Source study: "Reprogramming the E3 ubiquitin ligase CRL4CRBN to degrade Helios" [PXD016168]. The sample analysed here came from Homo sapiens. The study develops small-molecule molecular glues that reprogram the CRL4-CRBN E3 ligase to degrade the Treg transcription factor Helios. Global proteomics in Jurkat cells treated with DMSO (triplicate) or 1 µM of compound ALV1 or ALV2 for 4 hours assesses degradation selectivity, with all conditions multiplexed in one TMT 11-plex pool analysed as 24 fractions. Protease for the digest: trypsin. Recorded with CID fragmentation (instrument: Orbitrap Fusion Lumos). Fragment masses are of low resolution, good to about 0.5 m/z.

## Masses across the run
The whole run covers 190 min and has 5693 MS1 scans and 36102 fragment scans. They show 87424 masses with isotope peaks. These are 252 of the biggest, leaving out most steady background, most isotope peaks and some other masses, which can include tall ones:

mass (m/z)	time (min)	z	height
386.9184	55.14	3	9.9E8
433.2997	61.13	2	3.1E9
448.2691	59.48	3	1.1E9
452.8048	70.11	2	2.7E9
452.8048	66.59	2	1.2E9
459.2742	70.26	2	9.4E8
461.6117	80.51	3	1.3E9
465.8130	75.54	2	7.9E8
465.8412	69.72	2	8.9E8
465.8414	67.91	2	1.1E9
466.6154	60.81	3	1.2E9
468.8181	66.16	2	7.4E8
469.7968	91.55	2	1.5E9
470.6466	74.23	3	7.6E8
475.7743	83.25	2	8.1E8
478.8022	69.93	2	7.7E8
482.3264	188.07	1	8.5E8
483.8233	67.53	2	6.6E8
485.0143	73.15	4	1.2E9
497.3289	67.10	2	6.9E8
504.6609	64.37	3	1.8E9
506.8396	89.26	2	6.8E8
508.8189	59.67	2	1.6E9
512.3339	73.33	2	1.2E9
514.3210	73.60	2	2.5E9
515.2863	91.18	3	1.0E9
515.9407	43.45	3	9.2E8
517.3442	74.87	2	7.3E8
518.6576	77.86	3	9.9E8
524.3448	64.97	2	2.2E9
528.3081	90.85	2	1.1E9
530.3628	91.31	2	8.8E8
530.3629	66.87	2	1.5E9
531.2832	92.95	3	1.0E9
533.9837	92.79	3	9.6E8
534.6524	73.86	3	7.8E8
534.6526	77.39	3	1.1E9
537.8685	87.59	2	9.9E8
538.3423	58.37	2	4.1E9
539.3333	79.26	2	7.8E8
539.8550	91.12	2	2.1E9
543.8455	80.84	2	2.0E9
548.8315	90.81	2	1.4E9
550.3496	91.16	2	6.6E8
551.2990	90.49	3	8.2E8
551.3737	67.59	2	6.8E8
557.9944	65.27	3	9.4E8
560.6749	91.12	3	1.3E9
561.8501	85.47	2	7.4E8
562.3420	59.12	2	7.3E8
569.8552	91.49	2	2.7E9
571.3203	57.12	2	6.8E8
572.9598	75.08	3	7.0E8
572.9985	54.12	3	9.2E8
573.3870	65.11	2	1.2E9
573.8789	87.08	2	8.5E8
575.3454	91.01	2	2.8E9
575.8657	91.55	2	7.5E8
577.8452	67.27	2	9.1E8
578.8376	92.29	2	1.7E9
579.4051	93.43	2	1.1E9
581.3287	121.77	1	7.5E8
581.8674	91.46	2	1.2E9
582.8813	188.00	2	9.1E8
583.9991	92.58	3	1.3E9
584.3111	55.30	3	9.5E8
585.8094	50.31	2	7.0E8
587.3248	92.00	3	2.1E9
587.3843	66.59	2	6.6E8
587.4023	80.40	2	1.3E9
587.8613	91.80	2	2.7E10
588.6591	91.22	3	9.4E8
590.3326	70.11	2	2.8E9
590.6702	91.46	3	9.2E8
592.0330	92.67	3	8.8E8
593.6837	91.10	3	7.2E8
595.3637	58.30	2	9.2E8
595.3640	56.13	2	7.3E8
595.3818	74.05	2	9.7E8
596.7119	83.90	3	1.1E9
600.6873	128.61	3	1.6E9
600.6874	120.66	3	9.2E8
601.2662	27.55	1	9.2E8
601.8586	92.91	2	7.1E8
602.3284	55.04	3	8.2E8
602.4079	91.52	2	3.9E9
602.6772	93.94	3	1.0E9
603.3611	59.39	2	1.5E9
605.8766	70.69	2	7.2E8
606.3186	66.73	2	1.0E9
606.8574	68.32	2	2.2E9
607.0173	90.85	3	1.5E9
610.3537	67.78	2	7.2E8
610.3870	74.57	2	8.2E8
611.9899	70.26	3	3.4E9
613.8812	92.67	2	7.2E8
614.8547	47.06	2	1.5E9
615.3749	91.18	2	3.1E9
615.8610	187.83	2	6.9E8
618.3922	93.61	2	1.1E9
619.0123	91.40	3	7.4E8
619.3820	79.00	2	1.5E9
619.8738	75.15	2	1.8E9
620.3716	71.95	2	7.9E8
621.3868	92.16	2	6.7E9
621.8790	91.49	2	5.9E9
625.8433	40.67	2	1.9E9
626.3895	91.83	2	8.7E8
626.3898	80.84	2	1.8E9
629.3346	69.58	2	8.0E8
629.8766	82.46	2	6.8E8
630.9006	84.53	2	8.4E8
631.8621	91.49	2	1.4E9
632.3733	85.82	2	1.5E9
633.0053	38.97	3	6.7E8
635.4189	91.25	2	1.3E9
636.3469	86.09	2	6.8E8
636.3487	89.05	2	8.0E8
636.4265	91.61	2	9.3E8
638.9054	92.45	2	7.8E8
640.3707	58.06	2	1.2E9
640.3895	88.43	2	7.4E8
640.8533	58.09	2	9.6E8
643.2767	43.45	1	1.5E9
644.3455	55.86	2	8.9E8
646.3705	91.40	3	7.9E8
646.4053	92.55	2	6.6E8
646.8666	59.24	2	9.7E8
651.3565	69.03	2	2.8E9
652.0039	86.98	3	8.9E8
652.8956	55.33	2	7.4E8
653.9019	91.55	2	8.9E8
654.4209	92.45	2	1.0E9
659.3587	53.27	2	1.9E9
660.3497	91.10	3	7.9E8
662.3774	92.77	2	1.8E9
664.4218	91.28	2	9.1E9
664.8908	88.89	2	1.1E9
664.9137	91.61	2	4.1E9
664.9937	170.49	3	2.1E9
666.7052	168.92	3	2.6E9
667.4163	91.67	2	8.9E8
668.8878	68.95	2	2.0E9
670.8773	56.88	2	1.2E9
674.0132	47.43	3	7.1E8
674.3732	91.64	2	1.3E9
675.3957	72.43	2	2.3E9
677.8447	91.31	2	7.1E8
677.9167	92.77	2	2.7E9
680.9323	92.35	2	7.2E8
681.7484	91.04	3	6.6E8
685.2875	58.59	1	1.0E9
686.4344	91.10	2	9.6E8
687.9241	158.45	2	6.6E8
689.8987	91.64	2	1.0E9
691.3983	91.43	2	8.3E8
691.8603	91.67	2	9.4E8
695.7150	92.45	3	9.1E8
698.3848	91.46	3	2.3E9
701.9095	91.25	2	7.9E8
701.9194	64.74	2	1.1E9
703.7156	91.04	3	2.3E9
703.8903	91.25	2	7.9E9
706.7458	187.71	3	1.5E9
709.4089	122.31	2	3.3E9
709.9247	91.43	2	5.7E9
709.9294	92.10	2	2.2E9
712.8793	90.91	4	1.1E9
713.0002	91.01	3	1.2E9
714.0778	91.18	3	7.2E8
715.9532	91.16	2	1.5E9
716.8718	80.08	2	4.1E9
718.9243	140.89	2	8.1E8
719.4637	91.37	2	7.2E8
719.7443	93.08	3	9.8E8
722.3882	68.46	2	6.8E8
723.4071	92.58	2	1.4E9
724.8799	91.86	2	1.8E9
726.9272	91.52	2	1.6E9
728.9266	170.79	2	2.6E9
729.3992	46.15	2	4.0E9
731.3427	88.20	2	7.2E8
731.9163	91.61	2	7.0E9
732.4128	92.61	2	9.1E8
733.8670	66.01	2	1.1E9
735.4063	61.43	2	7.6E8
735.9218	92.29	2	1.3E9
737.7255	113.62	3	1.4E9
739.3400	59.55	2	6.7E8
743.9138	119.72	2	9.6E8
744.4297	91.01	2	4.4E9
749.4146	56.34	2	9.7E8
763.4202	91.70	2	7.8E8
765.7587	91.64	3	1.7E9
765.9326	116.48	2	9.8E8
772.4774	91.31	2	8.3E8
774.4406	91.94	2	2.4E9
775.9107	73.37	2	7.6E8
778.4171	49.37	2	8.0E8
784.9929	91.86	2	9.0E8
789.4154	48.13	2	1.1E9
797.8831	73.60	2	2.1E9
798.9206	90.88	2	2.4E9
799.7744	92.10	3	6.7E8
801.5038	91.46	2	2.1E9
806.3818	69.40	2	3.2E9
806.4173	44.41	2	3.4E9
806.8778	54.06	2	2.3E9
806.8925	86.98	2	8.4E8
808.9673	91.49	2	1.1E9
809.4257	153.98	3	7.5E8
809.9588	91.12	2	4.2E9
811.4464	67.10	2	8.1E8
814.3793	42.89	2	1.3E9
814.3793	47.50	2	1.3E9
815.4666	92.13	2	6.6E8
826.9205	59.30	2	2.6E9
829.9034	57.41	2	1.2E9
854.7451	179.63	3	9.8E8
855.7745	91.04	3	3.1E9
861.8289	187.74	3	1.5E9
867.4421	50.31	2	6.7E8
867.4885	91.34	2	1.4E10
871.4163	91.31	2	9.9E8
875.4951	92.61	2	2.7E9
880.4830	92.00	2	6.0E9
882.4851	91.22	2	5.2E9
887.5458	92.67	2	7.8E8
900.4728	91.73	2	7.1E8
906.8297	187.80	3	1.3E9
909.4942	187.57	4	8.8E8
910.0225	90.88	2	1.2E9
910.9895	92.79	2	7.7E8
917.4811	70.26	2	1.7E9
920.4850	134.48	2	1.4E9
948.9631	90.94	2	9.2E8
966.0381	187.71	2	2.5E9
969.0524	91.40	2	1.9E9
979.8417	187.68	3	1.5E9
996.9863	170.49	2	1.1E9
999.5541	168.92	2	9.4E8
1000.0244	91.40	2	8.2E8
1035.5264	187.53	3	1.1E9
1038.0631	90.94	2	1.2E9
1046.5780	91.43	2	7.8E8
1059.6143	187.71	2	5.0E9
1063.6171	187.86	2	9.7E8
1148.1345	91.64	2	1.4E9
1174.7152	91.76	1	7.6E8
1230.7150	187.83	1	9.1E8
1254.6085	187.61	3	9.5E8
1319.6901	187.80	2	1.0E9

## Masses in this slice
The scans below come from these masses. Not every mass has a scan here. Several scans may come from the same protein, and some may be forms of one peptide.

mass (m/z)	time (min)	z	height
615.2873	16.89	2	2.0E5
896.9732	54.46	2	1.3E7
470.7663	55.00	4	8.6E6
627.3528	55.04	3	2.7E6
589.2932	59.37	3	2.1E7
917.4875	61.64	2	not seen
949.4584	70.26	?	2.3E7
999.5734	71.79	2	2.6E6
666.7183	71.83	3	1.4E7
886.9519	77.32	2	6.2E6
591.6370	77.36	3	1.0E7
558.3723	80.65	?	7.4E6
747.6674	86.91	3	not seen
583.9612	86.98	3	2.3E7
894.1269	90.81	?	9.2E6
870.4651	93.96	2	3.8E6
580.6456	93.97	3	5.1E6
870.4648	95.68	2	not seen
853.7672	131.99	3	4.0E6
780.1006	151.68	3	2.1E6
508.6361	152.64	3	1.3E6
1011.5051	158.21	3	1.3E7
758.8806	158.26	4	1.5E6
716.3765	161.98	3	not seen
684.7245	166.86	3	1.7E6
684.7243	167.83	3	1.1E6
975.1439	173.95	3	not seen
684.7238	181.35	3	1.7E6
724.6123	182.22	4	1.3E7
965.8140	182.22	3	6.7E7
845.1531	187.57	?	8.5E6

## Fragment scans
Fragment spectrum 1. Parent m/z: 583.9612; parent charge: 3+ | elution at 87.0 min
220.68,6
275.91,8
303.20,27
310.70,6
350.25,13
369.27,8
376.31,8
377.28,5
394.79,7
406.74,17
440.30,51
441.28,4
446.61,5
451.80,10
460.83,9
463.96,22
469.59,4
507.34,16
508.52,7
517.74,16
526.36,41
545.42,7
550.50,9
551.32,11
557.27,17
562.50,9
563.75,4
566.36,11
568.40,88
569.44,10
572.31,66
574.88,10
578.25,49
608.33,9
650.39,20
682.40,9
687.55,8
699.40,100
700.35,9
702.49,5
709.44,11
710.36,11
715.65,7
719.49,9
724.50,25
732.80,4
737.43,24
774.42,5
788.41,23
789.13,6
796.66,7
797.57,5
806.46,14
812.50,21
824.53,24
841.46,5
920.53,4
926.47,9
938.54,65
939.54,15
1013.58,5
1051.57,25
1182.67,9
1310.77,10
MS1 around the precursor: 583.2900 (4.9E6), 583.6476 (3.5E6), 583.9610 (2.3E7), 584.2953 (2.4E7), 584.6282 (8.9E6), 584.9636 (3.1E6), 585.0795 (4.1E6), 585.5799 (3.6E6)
Ranking:
  (+229.16)-FSWSSNLMQHQR 99%
From: Zinc finger protein 787 (ZNF787, Q6DD87)
What each peak is: 303.20 y_2 | 440.30 y_3 | 220.68 y_3++ | 568.40 y_4 | 699.40 y_5 | 350.25 y_5++ | 812.50 y_6 | 406.74 y_6++ | 926.47 y_7 | 463.96 y_7++ | 1013.58 y_8 | 507.34 y_8++ | 687.55 y_11++ | 650.39 b_3 | 737.43 b_4 | 369.27 b_4++ | 824.53 b_5 | 938.54 b_6 | 1051.57 b_7 | 526.36 b_7++ | 1182.67 b_8 | 1310.77 b_9 | 724.50 b_10++ | 788.41 b_11++ | 682.40 y_5-NH3 | 719.49 b_4-H2O | 806.46 b_5-H2O | 920.53 b_6-H2O | 460.83 b_6-H2O++ | 715.65 b_10-H2O++ | 709.44 a_4 | 578.25 prec-H2O+++ | 441.28 y_3 isotope | 569.44 y_4 isotope | 700.35 y_5 isotope | 939.54 b_6 isotope

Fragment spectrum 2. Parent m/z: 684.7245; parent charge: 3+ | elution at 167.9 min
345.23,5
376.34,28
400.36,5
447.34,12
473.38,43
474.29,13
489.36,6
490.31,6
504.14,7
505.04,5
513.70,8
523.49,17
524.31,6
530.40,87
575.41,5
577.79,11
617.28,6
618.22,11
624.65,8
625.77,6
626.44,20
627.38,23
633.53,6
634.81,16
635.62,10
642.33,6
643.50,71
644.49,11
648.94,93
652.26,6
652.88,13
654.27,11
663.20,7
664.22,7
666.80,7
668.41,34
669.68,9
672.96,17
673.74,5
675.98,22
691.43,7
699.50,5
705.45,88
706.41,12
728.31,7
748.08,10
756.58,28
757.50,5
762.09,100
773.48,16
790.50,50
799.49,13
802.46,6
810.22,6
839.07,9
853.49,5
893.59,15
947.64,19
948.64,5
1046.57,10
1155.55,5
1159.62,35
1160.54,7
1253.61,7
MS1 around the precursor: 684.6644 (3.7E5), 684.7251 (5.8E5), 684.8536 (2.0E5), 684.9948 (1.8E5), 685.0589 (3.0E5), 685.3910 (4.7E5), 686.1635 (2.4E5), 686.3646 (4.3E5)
Ranking:
  (+229.16)-N(+0.98)EVDMQVLHLLGPK(+229.16) 98%
From: Glutamine--tRNA ligase (QARS1, P47897)
What each peak is: 376.34 y_1 | 473.38 y_2 | 530.40 y_3 | 643.50 y_4 | 756.58 y_5 | 893.59 y_6 | 447.34 y_6++ | 504.14 y_7++ | 345.23 b_1 | 1046.57 b_7 | 1159.62 b_8 | 648.94 b_9++ | 705.45 b_10++ | 762.09 b_11++ | 839.07 b_13++ | 626.44 y_4-NH3 | 802.46 b_5-NH3 | 644.49 y_4 isotope | 757.50 y_5 isotope | 1160.54 b_8 isotope

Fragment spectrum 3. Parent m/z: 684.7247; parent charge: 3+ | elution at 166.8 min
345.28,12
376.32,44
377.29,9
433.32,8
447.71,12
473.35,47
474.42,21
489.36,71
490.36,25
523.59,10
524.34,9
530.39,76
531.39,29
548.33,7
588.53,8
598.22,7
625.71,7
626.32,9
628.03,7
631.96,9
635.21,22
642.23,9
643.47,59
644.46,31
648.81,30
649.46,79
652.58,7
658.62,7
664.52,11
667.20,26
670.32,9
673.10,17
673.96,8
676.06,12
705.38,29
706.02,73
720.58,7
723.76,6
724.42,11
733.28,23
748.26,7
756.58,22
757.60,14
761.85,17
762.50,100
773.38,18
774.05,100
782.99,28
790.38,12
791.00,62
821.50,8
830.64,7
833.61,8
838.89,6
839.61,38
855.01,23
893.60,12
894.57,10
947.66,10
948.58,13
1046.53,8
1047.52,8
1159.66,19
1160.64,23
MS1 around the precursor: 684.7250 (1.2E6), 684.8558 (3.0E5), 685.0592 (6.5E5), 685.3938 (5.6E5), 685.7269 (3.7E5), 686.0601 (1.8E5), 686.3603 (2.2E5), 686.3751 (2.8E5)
The same precursor as scan 2. Shared peaks include that scan's b_11++, b_13++, y_1, y_2, y_3, y_4, y_5 and y_6.
Ranking:
  (+229.16)-N(+0.98)EVDMQVLHLLGPK(+229.16) 50%
  (+229.16)-NEVDMQ(+0.98)VLHLLGPK(+229.16) 40%
Same sequence; the site is what is uncertain.
From: Glutamine--tRNA ligase (QARS1, P47897)
What each peak is for the first candidate: 376.32 y_1 | 473.35 y_2 | 530.39 y_3 | 643.47 y_4 | 756.58 y_5 | 893.60 y_6 | 345.28 b_1 | 1046.53 b_7 | 1159.66 b_8 | 648.81 b_9++ | 705.38 b_10++ | 761.85 b_11++ | 838.89 b_13++ | 670.32 b_4-H2O | 790.38 b_12++ or y_12++ | 377.29 y_1 isotope | 531.39 y_3 isotope | 644.46 y_4 isotope | 757.60 y_5 isotope

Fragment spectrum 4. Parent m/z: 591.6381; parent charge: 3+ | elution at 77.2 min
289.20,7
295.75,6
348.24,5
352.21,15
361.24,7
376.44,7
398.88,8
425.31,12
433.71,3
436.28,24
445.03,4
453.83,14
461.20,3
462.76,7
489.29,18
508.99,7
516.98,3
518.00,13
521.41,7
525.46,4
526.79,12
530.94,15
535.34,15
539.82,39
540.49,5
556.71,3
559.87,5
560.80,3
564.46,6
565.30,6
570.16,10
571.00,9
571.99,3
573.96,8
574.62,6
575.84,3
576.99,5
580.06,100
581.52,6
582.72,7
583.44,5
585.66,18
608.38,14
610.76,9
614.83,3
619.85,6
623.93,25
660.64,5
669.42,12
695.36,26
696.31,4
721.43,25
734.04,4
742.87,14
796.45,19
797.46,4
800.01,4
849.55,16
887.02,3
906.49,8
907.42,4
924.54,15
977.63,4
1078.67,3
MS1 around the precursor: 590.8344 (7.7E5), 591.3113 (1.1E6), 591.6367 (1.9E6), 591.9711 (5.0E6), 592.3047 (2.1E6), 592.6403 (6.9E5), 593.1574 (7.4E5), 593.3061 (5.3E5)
Ranking:
  (+229.16)-QYSLQQTC(+57.02)VFNR 99%
From: Probable E3 ubiquitin-protein ligase HERC1 (HERC1, Q15751)
What each peak is: 289.20 y_2 | 436.28 y_3 | 535.34 y_4 | 695.36 y_5 | 348.24 y_5++ | 796.45 y_6 | 398.88 y_6++ | 924.54 y_7 | 462.76 y_7++ | 526.79 y_8++ | 583.44 y_9++ | 521.41 b_2 | 608.38 b_3 | 721.43 b_4 | 849.55 b_5 | 425.31 b_5++ | 977.63 b_6 | 489.29 b_6++ | 1078.67 b_7 | 539.82 b_7++ | 619.85 b_8++ | 669.42 b_9++ | 742.87 b_10++ | 800.01 b_11++ | 906.49 y_7-H2O | 453.83 y_7-H2O++ | 518.00 y_8-H2O++ | 530.94 b_7-H2O++ | 610.76 b_8-H2O++ | 585.66 prec-H2O+++ | 696.31 y_5 isotope | 797.46 y_6 isotope

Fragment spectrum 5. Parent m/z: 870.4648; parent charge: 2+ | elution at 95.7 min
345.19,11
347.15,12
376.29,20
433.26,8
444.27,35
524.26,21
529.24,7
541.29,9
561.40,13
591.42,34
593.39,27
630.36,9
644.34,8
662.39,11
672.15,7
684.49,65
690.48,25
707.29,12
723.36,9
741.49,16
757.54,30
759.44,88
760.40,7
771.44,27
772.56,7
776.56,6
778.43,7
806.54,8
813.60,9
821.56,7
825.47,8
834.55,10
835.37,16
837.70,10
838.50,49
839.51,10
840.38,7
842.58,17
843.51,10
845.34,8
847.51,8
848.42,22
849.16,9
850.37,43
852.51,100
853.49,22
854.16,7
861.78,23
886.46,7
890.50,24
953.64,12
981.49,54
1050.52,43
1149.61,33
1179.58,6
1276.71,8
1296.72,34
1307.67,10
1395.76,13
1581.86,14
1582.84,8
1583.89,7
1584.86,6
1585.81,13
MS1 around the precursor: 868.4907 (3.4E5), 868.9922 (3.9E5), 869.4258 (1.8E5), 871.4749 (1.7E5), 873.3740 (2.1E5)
Ranking:
  (+229.16)-DVFVC(+57.02)MPTGAGK(+229.16) 99%
From: ATP-dependent DNA helicase Q5 (RECQL5, O94762)
What each peak is: 376.29 y_1 | 433.26 y_2 | 561.40 y_4 | 662.39 y_5 | 759.44 y_6 | 890.50 y_7 | 1050.52 y_8 | 1149.61 y_9 | 1296.72 y_10 | 1395.76 y_11 | 345.19 b_1 | 444.27 b_2 | 591.42 b_3 | 690.48 b_4 | 850.37 b_5 | 981.49 b_6 | 1179.58 b_8 | 1307.67 b_10 | 644.34 y_5-H2O | 741.49 y_6-H2O | 861.78 prec-H2O++ | 760.40 y_6 isotope

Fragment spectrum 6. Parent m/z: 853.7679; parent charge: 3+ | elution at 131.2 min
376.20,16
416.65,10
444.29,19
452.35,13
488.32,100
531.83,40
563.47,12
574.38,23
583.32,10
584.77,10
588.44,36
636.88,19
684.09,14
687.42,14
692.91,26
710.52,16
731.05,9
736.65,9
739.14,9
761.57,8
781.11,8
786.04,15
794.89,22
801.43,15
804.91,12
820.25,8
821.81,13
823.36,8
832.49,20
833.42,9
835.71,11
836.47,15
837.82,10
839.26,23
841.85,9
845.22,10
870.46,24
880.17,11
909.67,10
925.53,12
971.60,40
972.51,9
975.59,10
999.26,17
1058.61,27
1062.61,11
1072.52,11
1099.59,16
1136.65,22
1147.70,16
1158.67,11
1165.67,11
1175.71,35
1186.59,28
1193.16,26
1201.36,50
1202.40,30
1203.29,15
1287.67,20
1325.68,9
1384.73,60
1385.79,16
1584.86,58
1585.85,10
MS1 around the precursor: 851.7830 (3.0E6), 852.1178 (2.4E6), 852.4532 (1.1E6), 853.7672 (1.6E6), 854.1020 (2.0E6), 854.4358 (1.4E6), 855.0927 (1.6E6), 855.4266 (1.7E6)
Ranking:
  (+229.16)-VDRPYDSLPTSQTC(+57.02)FFQLR 99%
From: Probable E3 ubiquitin-protein ligase HERC1 (HERC1, Q15751)
What each peak is: 563.47 y_4 | 710.52 y_5 | 870.46 y_6 | 971.60 y_7 | 1099.59 y_8 | 1186.59 y_9 | 1287.67 y_10 | 1384.73 y_11 | 692.91 y_11++ | 1584.86 y_13 | 1058.61 y_17++ | 444.29 b_2 | 975.59 b_6 | 488.32 b_6++ | 1062.61 b_7 | 531.83 b_7++ | 1175.71 b_8 | 588.44 b_8++ | 636.88 b_9++ | 687.42 b_10++ | 731.05 b_11++ | 794.89 b_12++ | 925.53 b_14++ | 999.26 b_15++ | 1072.52 b_16++ | 1136.65 b_17++ | 1193.16 b_18++ | 1158.67 b_8-NH3 | 786.04 b_12-H2O++ | 836.47 b_13-H2O++ | 832.49 a_5 | 1147.70 a_8 | 972.51 y_7 isotope | 1385.79 y_11 isotope | 1585.85 y_13 isotope

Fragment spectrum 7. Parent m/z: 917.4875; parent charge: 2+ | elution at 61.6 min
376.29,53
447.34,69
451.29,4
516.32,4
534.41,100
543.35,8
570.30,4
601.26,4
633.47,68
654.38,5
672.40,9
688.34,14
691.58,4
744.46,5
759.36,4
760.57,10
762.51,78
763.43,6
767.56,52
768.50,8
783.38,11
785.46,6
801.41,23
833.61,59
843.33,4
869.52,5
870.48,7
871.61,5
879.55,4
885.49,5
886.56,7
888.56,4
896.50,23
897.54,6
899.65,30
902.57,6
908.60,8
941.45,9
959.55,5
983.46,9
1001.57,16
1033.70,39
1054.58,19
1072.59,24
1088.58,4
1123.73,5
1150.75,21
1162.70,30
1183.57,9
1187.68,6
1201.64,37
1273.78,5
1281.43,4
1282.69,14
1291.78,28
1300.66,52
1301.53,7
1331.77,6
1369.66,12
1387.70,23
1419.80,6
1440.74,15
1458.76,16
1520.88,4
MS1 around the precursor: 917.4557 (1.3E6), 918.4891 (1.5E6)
Ranking:
  LAETQEEISAEVSAK(+229.16) 99%
From: Putative RNA-binding protein Luc7-like 1 (LUC7L, Q9NQ29)
What each peak is: 376.29 y_1 | 447.34 y_2 | 534.41 y_3 | 633.47 y_4 | 762.51 y_5 | 833.61 y_6 | 1033.70 y_8 | 1162.70 y_9 | 1291.78 y_10 | 1419.80 y_11 | 1520.88 y_12 | 543.35 b_5 | 672.40 b_6 | 801.41 b_7 | 1001.57 b_9 | 1072.59 b_10 | 1201.64 b_11 | 1300.66 b_12 | 1387.70 b_13 | 1458.76 b_14 | 516.32 y_3-H2O | 744.46 y_5-H2O | 902.57 y_7-H2O | 1273.78 y_10-H2O | 654.38 b_6-H2O | 783.38 b_7-H2O | 896.50 b_8-H2O | 983.46 b_9-H2O | 1054.58 b_10-H2O | 1183.57 b_11-H2O | 1282.69 b_12-H2O | 1369.66 b_13-H2O | 1440.74 b_14-H2O | 886.56 a_8 | 908.60 prec-H2O++ | 763.43 y_5 isotope | 1301.53 b_12 isotope

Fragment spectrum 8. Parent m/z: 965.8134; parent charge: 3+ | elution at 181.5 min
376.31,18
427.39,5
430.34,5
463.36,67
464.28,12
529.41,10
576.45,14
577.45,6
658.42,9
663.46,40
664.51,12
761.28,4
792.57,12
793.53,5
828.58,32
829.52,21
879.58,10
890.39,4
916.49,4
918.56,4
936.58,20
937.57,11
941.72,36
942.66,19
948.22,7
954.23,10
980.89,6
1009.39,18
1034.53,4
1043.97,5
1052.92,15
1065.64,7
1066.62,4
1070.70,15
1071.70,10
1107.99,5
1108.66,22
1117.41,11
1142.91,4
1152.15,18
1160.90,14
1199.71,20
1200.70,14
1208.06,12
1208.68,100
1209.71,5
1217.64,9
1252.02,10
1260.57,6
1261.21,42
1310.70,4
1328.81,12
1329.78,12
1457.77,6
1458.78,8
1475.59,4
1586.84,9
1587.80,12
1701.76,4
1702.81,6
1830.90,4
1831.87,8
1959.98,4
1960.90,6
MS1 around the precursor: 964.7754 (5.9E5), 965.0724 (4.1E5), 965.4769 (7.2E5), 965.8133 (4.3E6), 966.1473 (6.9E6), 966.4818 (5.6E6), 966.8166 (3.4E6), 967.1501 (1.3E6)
Ranking:
  (+229.16)-SIVEGIIEEEEEDEEGSESISK(+229.16) 99%
From: Protein phosphatase methylesterase 1 (PPME1, Q9Y570)
What each peak is: 376.31 y_1 | 463.36 y_2 | 576.45 y_3 | 663.46 y_4 | 792.57 y_5 | 879.58 y_6 | 936.58 y_7 | 1065.64 y_8 | 1034.53 y_16++ | 430.34 b_2 | 529.41 b_3 | 658.42 b_4 | 828.58 b_6 | 941.72 b_7 | 1070.70 b_8 | 1199.71 b_9 | 1328.81 b_10 | 1457.77 b_11 | 1586.84 b_12 | 1701.76 b_13 | 1830.90 b_14 | 1959.98 b_15 | 1009.39 b_16++ | 1052.92 b_17++ | 1117.41 b_18++ | 1160.90 b_19++ | 1260.57 b_21++ | 918.56 y_7-H2O | 1310.70 b_10-H2O | 1107.99 b_18-H2O++ | 1208.06 b_20-H2O++ | 464.28 y_2 isotope | 577.45 y_3 isotope | 664.51 y_4 isotope | 793.53 y_5 isotope | 829.52 b_6 isotope | 937.57 y_7 isotope | 942.66 b_7 isotope | 1066.62 y_8 isotope | 1071.70 b_8 isotope | 1200.70 b_9 isotope | 1329.78 b_10 isotope

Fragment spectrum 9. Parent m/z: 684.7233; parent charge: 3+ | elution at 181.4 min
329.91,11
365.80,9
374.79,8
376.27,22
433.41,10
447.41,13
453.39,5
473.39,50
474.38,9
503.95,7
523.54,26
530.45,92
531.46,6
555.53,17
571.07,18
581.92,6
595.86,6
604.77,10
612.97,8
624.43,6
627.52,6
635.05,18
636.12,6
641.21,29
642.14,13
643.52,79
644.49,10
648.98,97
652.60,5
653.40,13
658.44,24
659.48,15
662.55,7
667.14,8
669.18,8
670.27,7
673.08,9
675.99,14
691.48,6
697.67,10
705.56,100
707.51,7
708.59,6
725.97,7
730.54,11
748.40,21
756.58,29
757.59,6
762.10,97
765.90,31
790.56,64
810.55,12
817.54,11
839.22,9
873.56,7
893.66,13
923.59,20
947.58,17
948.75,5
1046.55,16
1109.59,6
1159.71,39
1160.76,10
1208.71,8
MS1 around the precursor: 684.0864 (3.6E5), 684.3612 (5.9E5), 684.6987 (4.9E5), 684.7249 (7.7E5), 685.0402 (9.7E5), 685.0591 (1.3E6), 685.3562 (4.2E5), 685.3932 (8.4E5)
The same precursor as scan 2, but 13 min later. Recurring here: scan 2's y_1, y_2, y_3, y_4, y_5, y_6, y_6++ and y_7++.
Ranking:
  (+229.16)-N(+0.98)EVDMQVLHLLGPK(+229.16) 90%
  (+229.16)-NEVDMQ(+0.98)VLHLLGPK(+229.16) 5%
Same sequence; the site is what is uncertain.
From: Glutamine--tRNA ligase (QARS1, P47897)
What each peak is for the first candidate: 376.27 y_1 | 473.39 y_2 | 530.45 y_3 | 643.52 y_4 | 756.58 y_5 | 893.66 y_6 | 447.41 y_6++ | 503.95 y_7++ | 947.58 b_6 | 1046.55 b_7 | 1159.71 b_8 | 648.98 b_9++ | 705.56 b_10++ | 762.10 b_11++ | 839.22 b_13++ | 531.46 y_3 isotope | 644.49 y_4 isotope | 757.59 y_5 isotope | 948.75 b_6 isotope | 1160.76 b_8 isotope

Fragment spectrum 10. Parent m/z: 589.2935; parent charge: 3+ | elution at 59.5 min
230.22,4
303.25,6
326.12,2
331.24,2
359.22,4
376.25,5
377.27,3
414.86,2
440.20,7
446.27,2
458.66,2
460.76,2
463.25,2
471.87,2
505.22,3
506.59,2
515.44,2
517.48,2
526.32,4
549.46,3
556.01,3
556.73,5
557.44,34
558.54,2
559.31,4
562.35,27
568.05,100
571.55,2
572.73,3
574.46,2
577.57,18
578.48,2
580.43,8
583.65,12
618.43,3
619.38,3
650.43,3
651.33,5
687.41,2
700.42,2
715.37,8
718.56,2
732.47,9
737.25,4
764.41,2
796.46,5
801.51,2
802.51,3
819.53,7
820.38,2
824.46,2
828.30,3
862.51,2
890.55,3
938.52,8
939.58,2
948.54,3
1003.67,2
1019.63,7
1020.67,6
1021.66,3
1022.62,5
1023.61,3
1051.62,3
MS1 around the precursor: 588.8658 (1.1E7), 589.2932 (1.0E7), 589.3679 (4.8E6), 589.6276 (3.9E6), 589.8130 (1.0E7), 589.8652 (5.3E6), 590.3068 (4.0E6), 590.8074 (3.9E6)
Against scan 1, this peptide measures about 16.00 Da heavier. Shared peaks include scan 1's b_3, b_5, b_6, b_7, b_7++, y_2 and y_3. Moved by the same mass, divided by the ion's charge: that scan's b_10++ to 732.47, y_5 to 715.37, y_6++ to 414.86, y_7++ to 471.87.
Ranking:
  (+229.16)-FSWSSNLM(+15.99)QHQR 99%
From: Zinc finger protein 787 (ZNF787, Q6DD87)
What each peak is: 303.25 y_2 | 440.20 y_3 | 715.37 y_5 | 414.86 y_6++ | 471.87 y_7++ | 650.43 b_3 | 824.46 b_5 | 938.52 b_6 | 1051.62 b_7 | 526.32 b_7++ | 732.47 b_10++ | 446.27 b_2-H2O | 583.65 prec-H2O+++ | 939.58 b_6 isotope

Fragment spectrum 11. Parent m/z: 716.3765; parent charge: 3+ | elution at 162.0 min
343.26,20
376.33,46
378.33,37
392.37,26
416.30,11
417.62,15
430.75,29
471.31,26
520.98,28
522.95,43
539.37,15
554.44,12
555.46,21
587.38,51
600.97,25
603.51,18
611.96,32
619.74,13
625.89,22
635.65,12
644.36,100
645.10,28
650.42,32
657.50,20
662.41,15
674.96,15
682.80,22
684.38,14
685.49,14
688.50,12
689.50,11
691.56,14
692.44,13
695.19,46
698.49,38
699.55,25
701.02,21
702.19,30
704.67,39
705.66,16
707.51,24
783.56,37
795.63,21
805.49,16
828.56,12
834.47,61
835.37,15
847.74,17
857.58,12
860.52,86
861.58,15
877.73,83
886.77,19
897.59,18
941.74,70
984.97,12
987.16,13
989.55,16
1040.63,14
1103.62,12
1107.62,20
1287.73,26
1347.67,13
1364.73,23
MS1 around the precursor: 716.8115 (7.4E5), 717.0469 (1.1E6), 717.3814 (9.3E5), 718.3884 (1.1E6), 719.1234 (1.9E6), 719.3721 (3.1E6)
Ranking:
  (+229.16)-IPM(+15.99)PVNFNEPLSM(+15.99)LQR 99%
From: Oxysterol-binding protein 1 (OSBP, P22059) (or a close relative)
What each peak is: 416.30 y_3 | 650.42 y_5 | 860.52 y_7 | 430.75 y_7++ | 989.55 y_8 | 1103.62 y_9 | 625.89 y_10++ | 1364.73 y_11 | 682.80 y_11++ | 343.26 b_1 | 587.38 b_3 | 783.56 b_5 | 897.59 b_6 | 522.95 b_7++ | 1287.73 b_9 | 644.36 b_9++ | 987.16 b_15++ | 1347.67 y_11-NH3 | 857.58 b_13-H2O++ | 861.58 y_7 isotope

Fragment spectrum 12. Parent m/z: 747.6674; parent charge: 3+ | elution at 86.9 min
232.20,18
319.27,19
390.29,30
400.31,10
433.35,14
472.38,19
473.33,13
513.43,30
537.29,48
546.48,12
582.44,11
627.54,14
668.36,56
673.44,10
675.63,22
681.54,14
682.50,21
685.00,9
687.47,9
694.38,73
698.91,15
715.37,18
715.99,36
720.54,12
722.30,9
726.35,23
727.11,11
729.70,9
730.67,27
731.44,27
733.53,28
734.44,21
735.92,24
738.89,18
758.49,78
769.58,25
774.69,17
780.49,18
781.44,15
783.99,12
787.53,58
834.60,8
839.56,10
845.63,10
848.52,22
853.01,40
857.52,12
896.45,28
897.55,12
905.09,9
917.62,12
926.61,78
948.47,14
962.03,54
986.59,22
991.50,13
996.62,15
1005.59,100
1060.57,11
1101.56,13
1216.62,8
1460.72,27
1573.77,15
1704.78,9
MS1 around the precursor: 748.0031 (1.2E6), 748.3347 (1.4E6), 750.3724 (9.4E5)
Ranking:
  (+229.16)-GIINDDEDDEDLMM(+15.99)ASGR 99%
From: WD repeat and HMG-box DNA-binding protein 1 (WDHD1, O75717)
What each peak is: 232.20 y_2 | 319.27 y_3 | 390.29 y_4 | 537.29 y_5 | 668.36 y_6 | 781.44 y_7 | 896.45 y_8 | 400.31 b_2 | 627.54 b_4 | 857.52 b_6 | 986.59 b_7 | 1101.56 b_8 | 1216.62 b_9 | 673.44 b_10++ | 1460.72 b_11 | 1573.77 b_12 | 787.53 b_12++ | 1704.78 b_13 | 853.01 b_13++ | 926.61 b_14++ | 962.03 b_15++ | 1005.59 b_16++ | 839.56 b_6-H2O | 917.62 b_14-H2O++ | 996.62 b_16-H2O++ | 513.43 b_3 or y_9++ | 897.55 y_8 isotope

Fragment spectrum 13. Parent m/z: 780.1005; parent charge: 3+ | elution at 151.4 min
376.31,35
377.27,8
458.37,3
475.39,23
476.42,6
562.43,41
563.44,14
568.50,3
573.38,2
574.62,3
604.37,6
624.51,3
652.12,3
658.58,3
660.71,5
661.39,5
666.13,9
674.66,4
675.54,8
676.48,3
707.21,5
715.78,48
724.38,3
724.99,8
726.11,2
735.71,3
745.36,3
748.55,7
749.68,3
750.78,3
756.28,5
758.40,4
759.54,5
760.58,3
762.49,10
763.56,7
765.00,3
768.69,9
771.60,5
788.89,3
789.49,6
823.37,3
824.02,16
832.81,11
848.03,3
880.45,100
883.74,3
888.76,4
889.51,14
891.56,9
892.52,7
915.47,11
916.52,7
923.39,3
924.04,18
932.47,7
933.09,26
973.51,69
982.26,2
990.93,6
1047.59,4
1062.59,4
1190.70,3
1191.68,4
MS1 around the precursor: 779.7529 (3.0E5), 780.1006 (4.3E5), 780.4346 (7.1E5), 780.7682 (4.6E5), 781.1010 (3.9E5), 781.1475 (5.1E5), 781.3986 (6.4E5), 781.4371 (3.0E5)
Ranking:
  (+229.16)-AQNC(+57.02)LVFQGTVESISVK(+229.16) 99%
From: Structural maintenance of chromosomes protein 1B (SMC1B, Q8NDV3)
What each peak is: 376.31 y_1 | 475.39 y_2 | 562.43 y_3 | 675.54 y_4 | 762.49 y_5 | 891.56 y_6 | 915.47 b_6 | 1062.59 b_7 | 1190.70 b_8 | 724.38 b_11++ | 788.89 b_12++ | 832.81 b_13++ | 932.47 b_15++ | 666.13 b_10-H2O++ | 715.78 b_11-H2O++ | 880.45 b_14-H2O++ | 377.27 y_1 isotope | 476.42 y_2 isotope | 563.44 y_3 isotope | 676.48 y_4 isotope | 916.52 b_6 isotope

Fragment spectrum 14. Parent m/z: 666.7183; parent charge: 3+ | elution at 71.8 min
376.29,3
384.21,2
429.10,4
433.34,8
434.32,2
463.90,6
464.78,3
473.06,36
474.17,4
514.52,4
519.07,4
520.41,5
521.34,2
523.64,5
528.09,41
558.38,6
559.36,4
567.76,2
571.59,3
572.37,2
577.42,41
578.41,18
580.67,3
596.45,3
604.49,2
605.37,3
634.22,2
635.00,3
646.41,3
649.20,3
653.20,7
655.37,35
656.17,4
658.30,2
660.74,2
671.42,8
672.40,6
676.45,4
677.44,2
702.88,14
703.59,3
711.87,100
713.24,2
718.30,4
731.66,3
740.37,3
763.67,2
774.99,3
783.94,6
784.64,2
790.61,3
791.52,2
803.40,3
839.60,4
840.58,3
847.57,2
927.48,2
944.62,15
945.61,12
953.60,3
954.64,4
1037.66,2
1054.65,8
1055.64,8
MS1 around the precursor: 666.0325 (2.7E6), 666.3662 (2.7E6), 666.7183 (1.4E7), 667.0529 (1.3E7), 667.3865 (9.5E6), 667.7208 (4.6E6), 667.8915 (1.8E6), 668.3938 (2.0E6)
Ranking:
  (+229.16)-GATVLPANTPGNVGSGK(+229.16) 99%
From: Oxysterol-binding protein 1 (OSBP, P22059)
What each peak is: 376.29 y_1 | 433.34 y_2 | 520.41 y_3 | 577.42 y_4 | 676.45 y_5 | 944.62 y_8 | 473.06 y_8++ | 558.38 b_4 | 671.42 b_5 | 839.60 b_7 | 953.60 b_8 | 1054.65 b_9 | 528.09 b_9++ | 711.87 b_13++ | 655.37 y_12-H2O++ | 702.88 b_13-H2O++ or b_13-NH3++ | 434.32 y_2 isotope | 521.34 y_3 isotope | 578.41 y_4 isotope | 677.44 y_5 isotope | 840.58 b_7 isotope

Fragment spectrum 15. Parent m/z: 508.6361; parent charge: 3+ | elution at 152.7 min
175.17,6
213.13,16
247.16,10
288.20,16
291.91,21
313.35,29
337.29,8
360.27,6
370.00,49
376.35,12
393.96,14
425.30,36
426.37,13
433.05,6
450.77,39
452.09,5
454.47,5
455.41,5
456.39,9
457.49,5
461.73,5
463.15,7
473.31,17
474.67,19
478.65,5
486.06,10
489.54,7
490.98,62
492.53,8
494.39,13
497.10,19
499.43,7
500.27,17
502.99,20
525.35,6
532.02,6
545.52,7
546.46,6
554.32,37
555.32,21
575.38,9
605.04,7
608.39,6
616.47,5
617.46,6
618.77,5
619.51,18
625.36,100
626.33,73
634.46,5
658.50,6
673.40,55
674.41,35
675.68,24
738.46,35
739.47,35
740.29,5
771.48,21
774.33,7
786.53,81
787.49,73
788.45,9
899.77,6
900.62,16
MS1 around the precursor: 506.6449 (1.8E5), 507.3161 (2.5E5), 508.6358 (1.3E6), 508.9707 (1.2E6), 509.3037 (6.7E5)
Ranking: not identified

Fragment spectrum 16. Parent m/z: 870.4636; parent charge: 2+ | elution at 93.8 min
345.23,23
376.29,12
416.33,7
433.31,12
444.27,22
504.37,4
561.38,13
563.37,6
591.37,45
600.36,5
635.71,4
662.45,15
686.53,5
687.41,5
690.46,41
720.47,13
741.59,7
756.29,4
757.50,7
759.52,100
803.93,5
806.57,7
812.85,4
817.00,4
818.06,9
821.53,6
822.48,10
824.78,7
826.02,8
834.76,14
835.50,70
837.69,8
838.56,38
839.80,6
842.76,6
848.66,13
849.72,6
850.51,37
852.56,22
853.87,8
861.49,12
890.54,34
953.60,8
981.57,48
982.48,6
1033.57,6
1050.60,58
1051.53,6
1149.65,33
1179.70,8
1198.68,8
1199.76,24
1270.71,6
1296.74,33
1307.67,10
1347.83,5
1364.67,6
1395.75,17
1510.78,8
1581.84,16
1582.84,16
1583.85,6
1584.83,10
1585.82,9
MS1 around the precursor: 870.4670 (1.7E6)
Same precursor as scan 5, but 2 min earlier. Recurring here: scan 5's y_4, y_5, y_6, y_7, y_8, y_9, y_10 and y_11.
Ranking:
  (+229.16)-DVFVC(+57.02)MPTGAGK(+229.16) 99%
From: ATP-dependent DNA helicase Q5 (RECQL5, O94762)
What each peak is: 376.29 y_1 | 433.31 y_2 | 504.37 y_3 | 561.38 y_4 | 662.45 y_5 | 759.52 y_6 | 890.54 y_7 | 1050.60 y_8 | 1149.65 y_9 | 1296.74 y_10 | 1395.75 y_11 | 345.23 b_1 | 444.27 b_2 | 591.37 b_3 | 690.46 b_4 | 850.51 b_5 | 981.57 b_6 | 1179.70 b_8 | 1307.67 b_10 | 1364.67 b_11 | 741.59 y_6-H2O | 1033.57 y_8-NH3 | 563.37 a_3 | 822.48 a_5 | 953.60 a_6 | 861.49 prec-H2O++ | 982.48 b_6 isotope | 1051.53 y_8 isotope

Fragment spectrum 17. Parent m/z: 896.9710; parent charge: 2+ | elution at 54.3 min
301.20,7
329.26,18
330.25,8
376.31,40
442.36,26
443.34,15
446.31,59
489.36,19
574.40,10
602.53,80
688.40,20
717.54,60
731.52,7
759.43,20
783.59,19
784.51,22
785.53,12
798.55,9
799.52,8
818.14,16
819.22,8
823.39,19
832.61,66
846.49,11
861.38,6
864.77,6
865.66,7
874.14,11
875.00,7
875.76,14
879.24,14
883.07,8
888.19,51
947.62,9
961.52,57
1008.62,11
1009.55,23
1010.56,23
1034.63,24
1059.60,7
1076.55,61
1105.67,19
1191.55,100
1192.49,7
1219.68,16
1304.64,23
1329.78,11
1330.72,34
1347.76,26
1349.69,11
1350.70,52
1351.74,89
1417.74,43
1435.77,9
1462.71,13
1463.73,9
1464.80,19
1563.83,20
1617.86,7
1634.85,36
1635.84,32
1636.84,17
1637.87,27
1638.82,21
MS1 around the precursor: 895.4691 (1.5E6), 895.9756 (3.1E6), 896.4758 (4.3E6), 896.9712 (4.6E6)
Ranking:
  (+229.16)-TDQNASDDDILK(+229.16) 99%
From: Zinc finger protein 507 (ZNF507, Q8TCN5)
What each peak is: 376.31 y_1 | 489.36 y_2 | 602.53 y_3 | 717.54 y_4 | 832.61 y_5 | 947.62 y_6 | 1034.63 y_7 | 1105.67 y_8 | 1219.68 y_9 | 1347.76 y_10 | 1462.71 y_11 | 446.31 b_2 | 574.40 b_3 | 688.40 b_4 | 759.43 b_5 | 846.49 b_6 | 961.52 b_7 | 1076.55 b_8 | 1191.55 b_9 | 1304.64 b_10 | 1417.74 b_11 | 1329.78 y_10-H2O | 1330.72 y_10-NH3 | 1059.60 b_8-NH3 | 731.52 a_5 | 888.19 prec-H2O++ | 1192.49 b_9 isotope | 1463.73 y_11 isotope

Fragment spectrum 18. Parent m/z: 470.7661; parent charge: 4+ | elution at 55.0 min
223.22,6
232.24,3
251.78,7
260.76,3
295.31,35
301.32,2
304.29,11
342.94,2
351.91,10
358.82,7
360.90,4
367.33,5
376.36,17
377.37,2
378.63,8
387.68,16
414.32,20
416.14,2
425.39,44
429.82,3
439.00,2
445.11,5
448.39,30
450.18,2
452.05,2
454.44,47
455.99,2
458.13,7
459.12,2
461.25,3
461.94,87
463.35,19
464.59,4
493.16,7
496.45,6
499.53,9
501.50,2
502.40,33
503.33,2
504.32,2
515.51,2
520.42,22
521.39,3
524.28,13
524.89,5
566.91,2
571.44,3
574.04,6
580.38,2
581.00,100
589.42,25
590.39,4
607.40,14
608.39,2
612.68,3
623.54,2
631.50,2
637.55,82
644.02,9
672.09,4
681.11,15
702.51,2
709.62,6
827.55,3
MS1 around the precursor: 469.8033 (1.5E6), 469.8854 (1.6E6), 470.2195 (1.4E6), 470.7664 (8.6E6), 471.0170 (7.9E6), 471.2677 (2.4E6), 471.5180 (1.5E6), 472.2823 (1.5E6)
Ranking:
  (+229.16)-HPHDPSFLLSGSK(+229.16) 99%
From: GATOR2 complex protein WDR24 (WDR24, Q96S15)
What each peak is: 376.36 y_1 | 463.35 y_2 | 520.42 y_3 | 607.40 y_4 | 304.29 y_4++ | 367.33 b_1 | 524.28 b_7++ | 581.00 b_8++ | 387.68 b_8+++ | 637.55 b_9++ | 425.39 b_9+++ | 681.11 b_10++ | 454.44 b_10+++ | 589.42 y_4-H2O | 702.51 y_5-H2O | 502.40 b_12+++ or y_3-H2O | 377.37 y_1 isotope | 521.39 y_3 isotope | 608.39 y_4 isotope

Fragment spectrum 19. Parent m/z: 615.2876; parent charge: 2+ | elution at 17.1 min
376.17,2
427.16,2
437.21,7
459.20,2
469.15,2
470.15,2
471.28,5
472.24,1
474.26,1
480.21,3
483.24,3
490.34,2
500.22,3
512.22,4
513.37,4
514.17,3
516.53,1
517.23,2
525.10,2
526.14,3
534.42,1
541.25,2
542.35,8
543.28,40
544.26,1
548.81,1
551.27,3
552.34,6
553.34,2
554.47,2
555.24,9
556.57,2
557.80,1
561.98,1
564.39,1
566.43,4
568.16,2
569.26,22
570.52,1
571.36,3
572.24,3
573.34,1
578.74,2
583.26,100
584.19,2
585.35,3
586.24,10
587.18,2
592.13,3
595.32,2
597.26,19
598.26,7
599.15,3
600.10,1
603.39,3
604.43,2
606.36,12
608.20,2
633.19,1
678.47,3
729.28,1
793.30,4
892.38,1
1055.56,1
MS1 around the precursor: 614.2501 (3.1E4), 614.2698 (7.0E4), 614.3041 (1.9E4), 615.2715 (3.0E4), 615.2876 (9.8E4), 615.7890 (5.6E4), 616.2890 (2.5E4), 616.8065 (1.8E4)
Ranking:
  (+229.16)-EGM(+15.99)DDVYR 90%
From: Zinc finger protein 507 (ZNF507, Q8TCN5)
What each peak is: 437.21 y_3 | 552.34 y_4 | 678.47 b_4 | 793.30 b_5 | 606.36 prec-H2O++ | 553.34 y_4 isotope

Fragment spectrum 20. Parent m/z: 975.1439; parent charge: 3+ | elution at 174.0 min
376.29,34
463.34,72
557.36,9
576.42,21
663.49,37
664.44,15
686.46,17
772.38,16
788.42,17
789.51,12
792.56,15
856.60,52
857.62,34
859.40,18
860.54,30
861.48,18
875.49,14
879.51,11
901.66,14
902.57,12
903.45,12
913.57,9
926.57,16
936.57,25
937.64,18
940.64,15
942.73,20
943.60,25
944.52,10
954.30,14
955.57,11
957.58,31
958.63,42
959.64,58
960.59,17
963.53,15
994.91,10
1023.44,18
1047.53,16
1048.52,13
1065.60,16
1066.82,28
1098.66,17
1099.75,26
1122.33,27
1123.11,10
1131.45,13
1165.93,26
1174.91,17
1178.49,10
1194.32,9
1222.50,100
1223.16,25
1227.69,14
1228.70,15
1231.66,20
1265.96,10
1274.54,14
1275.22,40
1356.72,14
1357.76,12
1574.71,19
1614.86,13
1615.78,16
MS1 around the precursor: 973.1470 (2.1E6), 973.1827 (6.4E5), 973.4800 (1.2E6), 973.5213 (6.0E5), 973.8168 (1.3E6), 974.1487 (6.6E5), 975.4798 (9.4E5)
Against scan 8, this peptide measures about 27.99 Da heavier. Shared peaks include scan 8's y_1, y_2, y_3, y_4, y_5, y_6, y_7 and y_8. Moved by the same mass: scan 8's b_3 to 557.36, b_4 to 686.46, b_8 to 1098.66, b_9 to 1227.69, b_10 to 1356.72.
Ranking:
  (+229.16)-S(+27.99)IVEGIIEEEEEDEEGSESISK(+229.16) 85%
From: Protein phosphatase methylesterase 1 (PPME1, Q9Y570)
What each peak is: 376.29 y_1 | 463.34 y_2 | 576.42 y_3 | 663.49 y_4 | 792.56 y_5 | 879.51 y_6 | 936.57 y_7 | 1065.60 y_8 | 913.57 y_14++ | 557.36 b_3 | 686.46 b_4 | 1098.66 b_8 | 1227.69 b_9 | 1356.72 b_10 | 1614.86 b_12 | 1066.82 b_17++ | 1274.54 b_21++ | 856.60 b_6 or b_13-H2O++ | 664.44 y_4 isotope | 937.64 y_7 isotope | 1357.76 b_10 isotope

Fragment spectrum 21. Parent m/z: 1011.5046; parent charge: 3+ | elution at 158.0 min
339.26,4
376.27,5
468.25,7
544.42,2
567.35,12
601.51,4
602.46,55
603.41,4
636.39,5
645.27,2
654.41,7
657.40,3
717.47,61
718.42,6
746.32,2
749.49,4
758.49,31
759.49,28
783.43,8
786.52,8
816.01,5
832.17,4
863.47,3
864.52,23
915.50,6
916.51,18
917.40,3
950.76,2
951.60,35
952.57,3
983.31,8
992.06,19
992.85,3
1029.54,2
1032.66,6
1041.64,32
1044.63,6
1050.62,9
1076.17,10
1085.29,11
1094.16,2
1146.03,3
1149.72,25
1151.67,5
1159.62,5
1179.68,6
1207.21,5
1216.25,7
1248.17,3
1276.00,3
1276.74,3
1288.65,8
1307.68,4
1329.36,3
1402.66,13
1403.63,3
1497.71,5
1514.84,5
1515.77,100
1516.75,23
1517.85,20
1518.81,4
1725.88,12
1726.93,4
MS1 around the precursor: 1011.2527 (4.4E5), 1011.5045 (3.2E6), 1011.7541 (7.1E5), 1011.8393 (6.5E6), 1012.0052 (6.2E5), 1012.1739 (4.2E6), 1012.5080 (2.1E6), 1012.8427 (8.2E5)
Ranking:
  (+229.16)-QGELEEEDENLPIQEVSFDPEK(+229.16) 99%
From: Probable E3 ubiquitin-protein ligase HERC1 (HERC1, Q15751)
What each peak is: 376.27 y_1 | 602.46 y_3 | 717.47 y_4 | 864.52 y_5 | 951.60 y_6 | 1050.62 y_7 | 1179.68 y_8 | 1307.68 y_9 | 654.41 y_9++ | 816.01 y_12++ | 544.42 b_3 | 657.40 b_4 | 786.52 b_5 | 915.50 b_6 | 1044.63 b_7 | 1159.62 b_8 | 1288.65 b_9 | 1402.66 b_10 | 1515.77 b_11 | 758.49 b_11++ | 1725.88 b_13 | 863.47 b_13++ | 992.06 b_15++ | 1041.64 b_16++ | 1085.29 b_17++ | 1216.25 b_19++ | 1497.71 b_11-H2O | 749.49 b_11-H2O++ | 1076.17 b_17-H2O++ | 1149.72 b_18-H2O++ | 1207.21 b_19-H2O++ | 603.41 y_3 isotope | 718.42 y_4 isotope | 952.57 y_6 isotope | 1403.63 b_10 isotope | 1516.75 b_11 isotope | 1726.93 b_13 isotope

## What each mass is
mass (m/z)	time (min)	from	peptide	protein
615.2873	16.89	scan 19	(+229.16)-EGM(+15.99)DDVYR	ZNF507
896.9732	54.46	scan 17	(+229.16)-TDQNASDDDILK(+229.16)	ZNF507
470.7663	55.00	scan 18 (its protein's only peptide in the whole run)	(+229.16)-HPHDPSFLLSGSK(+229.16)	WDR24 (rests on one peptide)
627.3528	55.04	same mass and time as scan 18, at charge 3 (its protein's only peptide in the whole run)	(+229.16)-HPHDPSFLLSGSK(+229.16)	WDR24 (rests on one peptide)
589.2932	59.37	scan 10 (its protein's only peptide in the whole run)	(+229.16)-FSWSSNLM(+15.99)QHQR	ZNF787 (rests on one peptide)
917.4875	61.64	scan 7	LAETQEEISAEVSAK(+229.16)	LUC7L
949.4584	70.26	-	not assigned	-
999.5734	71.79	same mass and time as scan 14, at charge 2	(+229.16)-GATVLPANTPGNVGSGK(+229.16)	OSBP
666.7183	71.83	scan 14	(+229.16)-GATVLPANTPGNVGSGK(+229.16)	OSBP
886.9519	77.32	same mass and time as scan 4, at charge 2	(+229.16)-QYSLQQTC(+57.02)VFNR	HERC1
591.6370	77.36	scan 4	(+229.16)-QYSLQQTC(+57.02)VFNR	HERC1
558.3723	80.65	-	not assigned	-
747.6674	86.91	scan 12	(+229.16)-GIINDDEDDEDLMM(+15.99)ASGR	WDHD1
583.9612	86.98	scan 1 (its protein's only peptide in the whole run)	(+229.16)-FSWSSNLMQHQR	ZNF787 (rests on one peptide)
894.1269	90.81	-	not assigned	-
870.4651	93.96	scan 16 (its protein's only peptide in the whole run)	(+229.16)-DVFVC(+57.02)MPTGAGK(+229.16)	RECQL5 (rests on one peptide)
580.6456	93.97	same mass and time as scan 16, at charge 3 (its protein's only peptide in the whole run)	(+229.16)-DVFVC(+57.02)MPTGAGK(+229.16)	RECQL5 (rests on one peptide)
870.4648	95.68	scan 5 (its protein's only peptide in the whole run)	(+229.16)-DVFVC(+57.02)MPTGAGK(+229.16)	RECQL5 (rests on one peptide)
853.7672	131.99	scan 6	(+229.16)-VDRPYDSLPTSQTC(+57.02)FFQLR	HERC1
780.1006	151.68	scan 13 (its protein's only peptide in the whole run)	(+229.16)-AQNC(+57.02)LVFQGTVESISVK(+229.16)	SMC1B (rests on one peptide)
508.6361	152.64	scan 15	not assigned	-
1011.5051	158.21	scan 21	(+229.16)-QGELEEEDENLPIQEVSFDPEK(+229.16)	HERC1
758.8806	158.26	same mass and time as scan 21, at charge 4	(+229.16)-QGELEEEDENLPIQEVSFDPEK(+229.16)	HERC1
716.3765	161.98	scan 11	(+229.16)-IPM(+15.99)PVNFNEPLSM(+15.99)LQR	OSBP (or a close relative)
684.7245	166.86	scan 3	(+229.16)-N(+0.98)EVDMQVLHLLGPK(+229.16) (site uncertain)	QARS1
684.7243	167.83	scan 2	(+229.16)-N(+0.98)EVDMQVLHLLGPK(+229.16)	QARS1
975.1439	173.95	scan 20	(+229.16)-S(+27.99)IVEGIIEEEEEDEEGSESISK(+229.16)	PPME1
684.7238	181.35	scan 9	(+229.16)-N(+0.98)EVDMQVLHLLGPK(+229.16) (site uncertain)	QARS1
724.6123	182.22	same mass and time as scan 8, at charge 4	(+229.16)-SIVEGIIEEEEEDEEGSESISK(+229.16)	PPME1
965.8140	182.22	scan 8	(+229.16)-SIVEGIIEEEEEDEEGSESISK(+229.16)	PPME1
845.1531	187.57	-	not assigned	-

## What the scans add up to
- Scans 4, 6 and 21: 3 peptides of Probable E3 ubiquitin-protein ligase HERC1 (HERC1, Q15751). These scans cover residues 2018-2039, 3461-3472 and 4798-4816 of its 4861 residues.
- Scans 11 and 14: 2 peptides of Oxysterol-binding protein 1 (OSBP, P22059). These scans cover residues 324-340 and 434-449 of its 807 residues. 1 of the peptides could also come from a close relative.
- Scans 17 and 19: 2 peptides of Zinc finger protein 507 (ZNF507, Q8TCN5). These scans cover residues 436-443 and 598-609 of its 953 residues.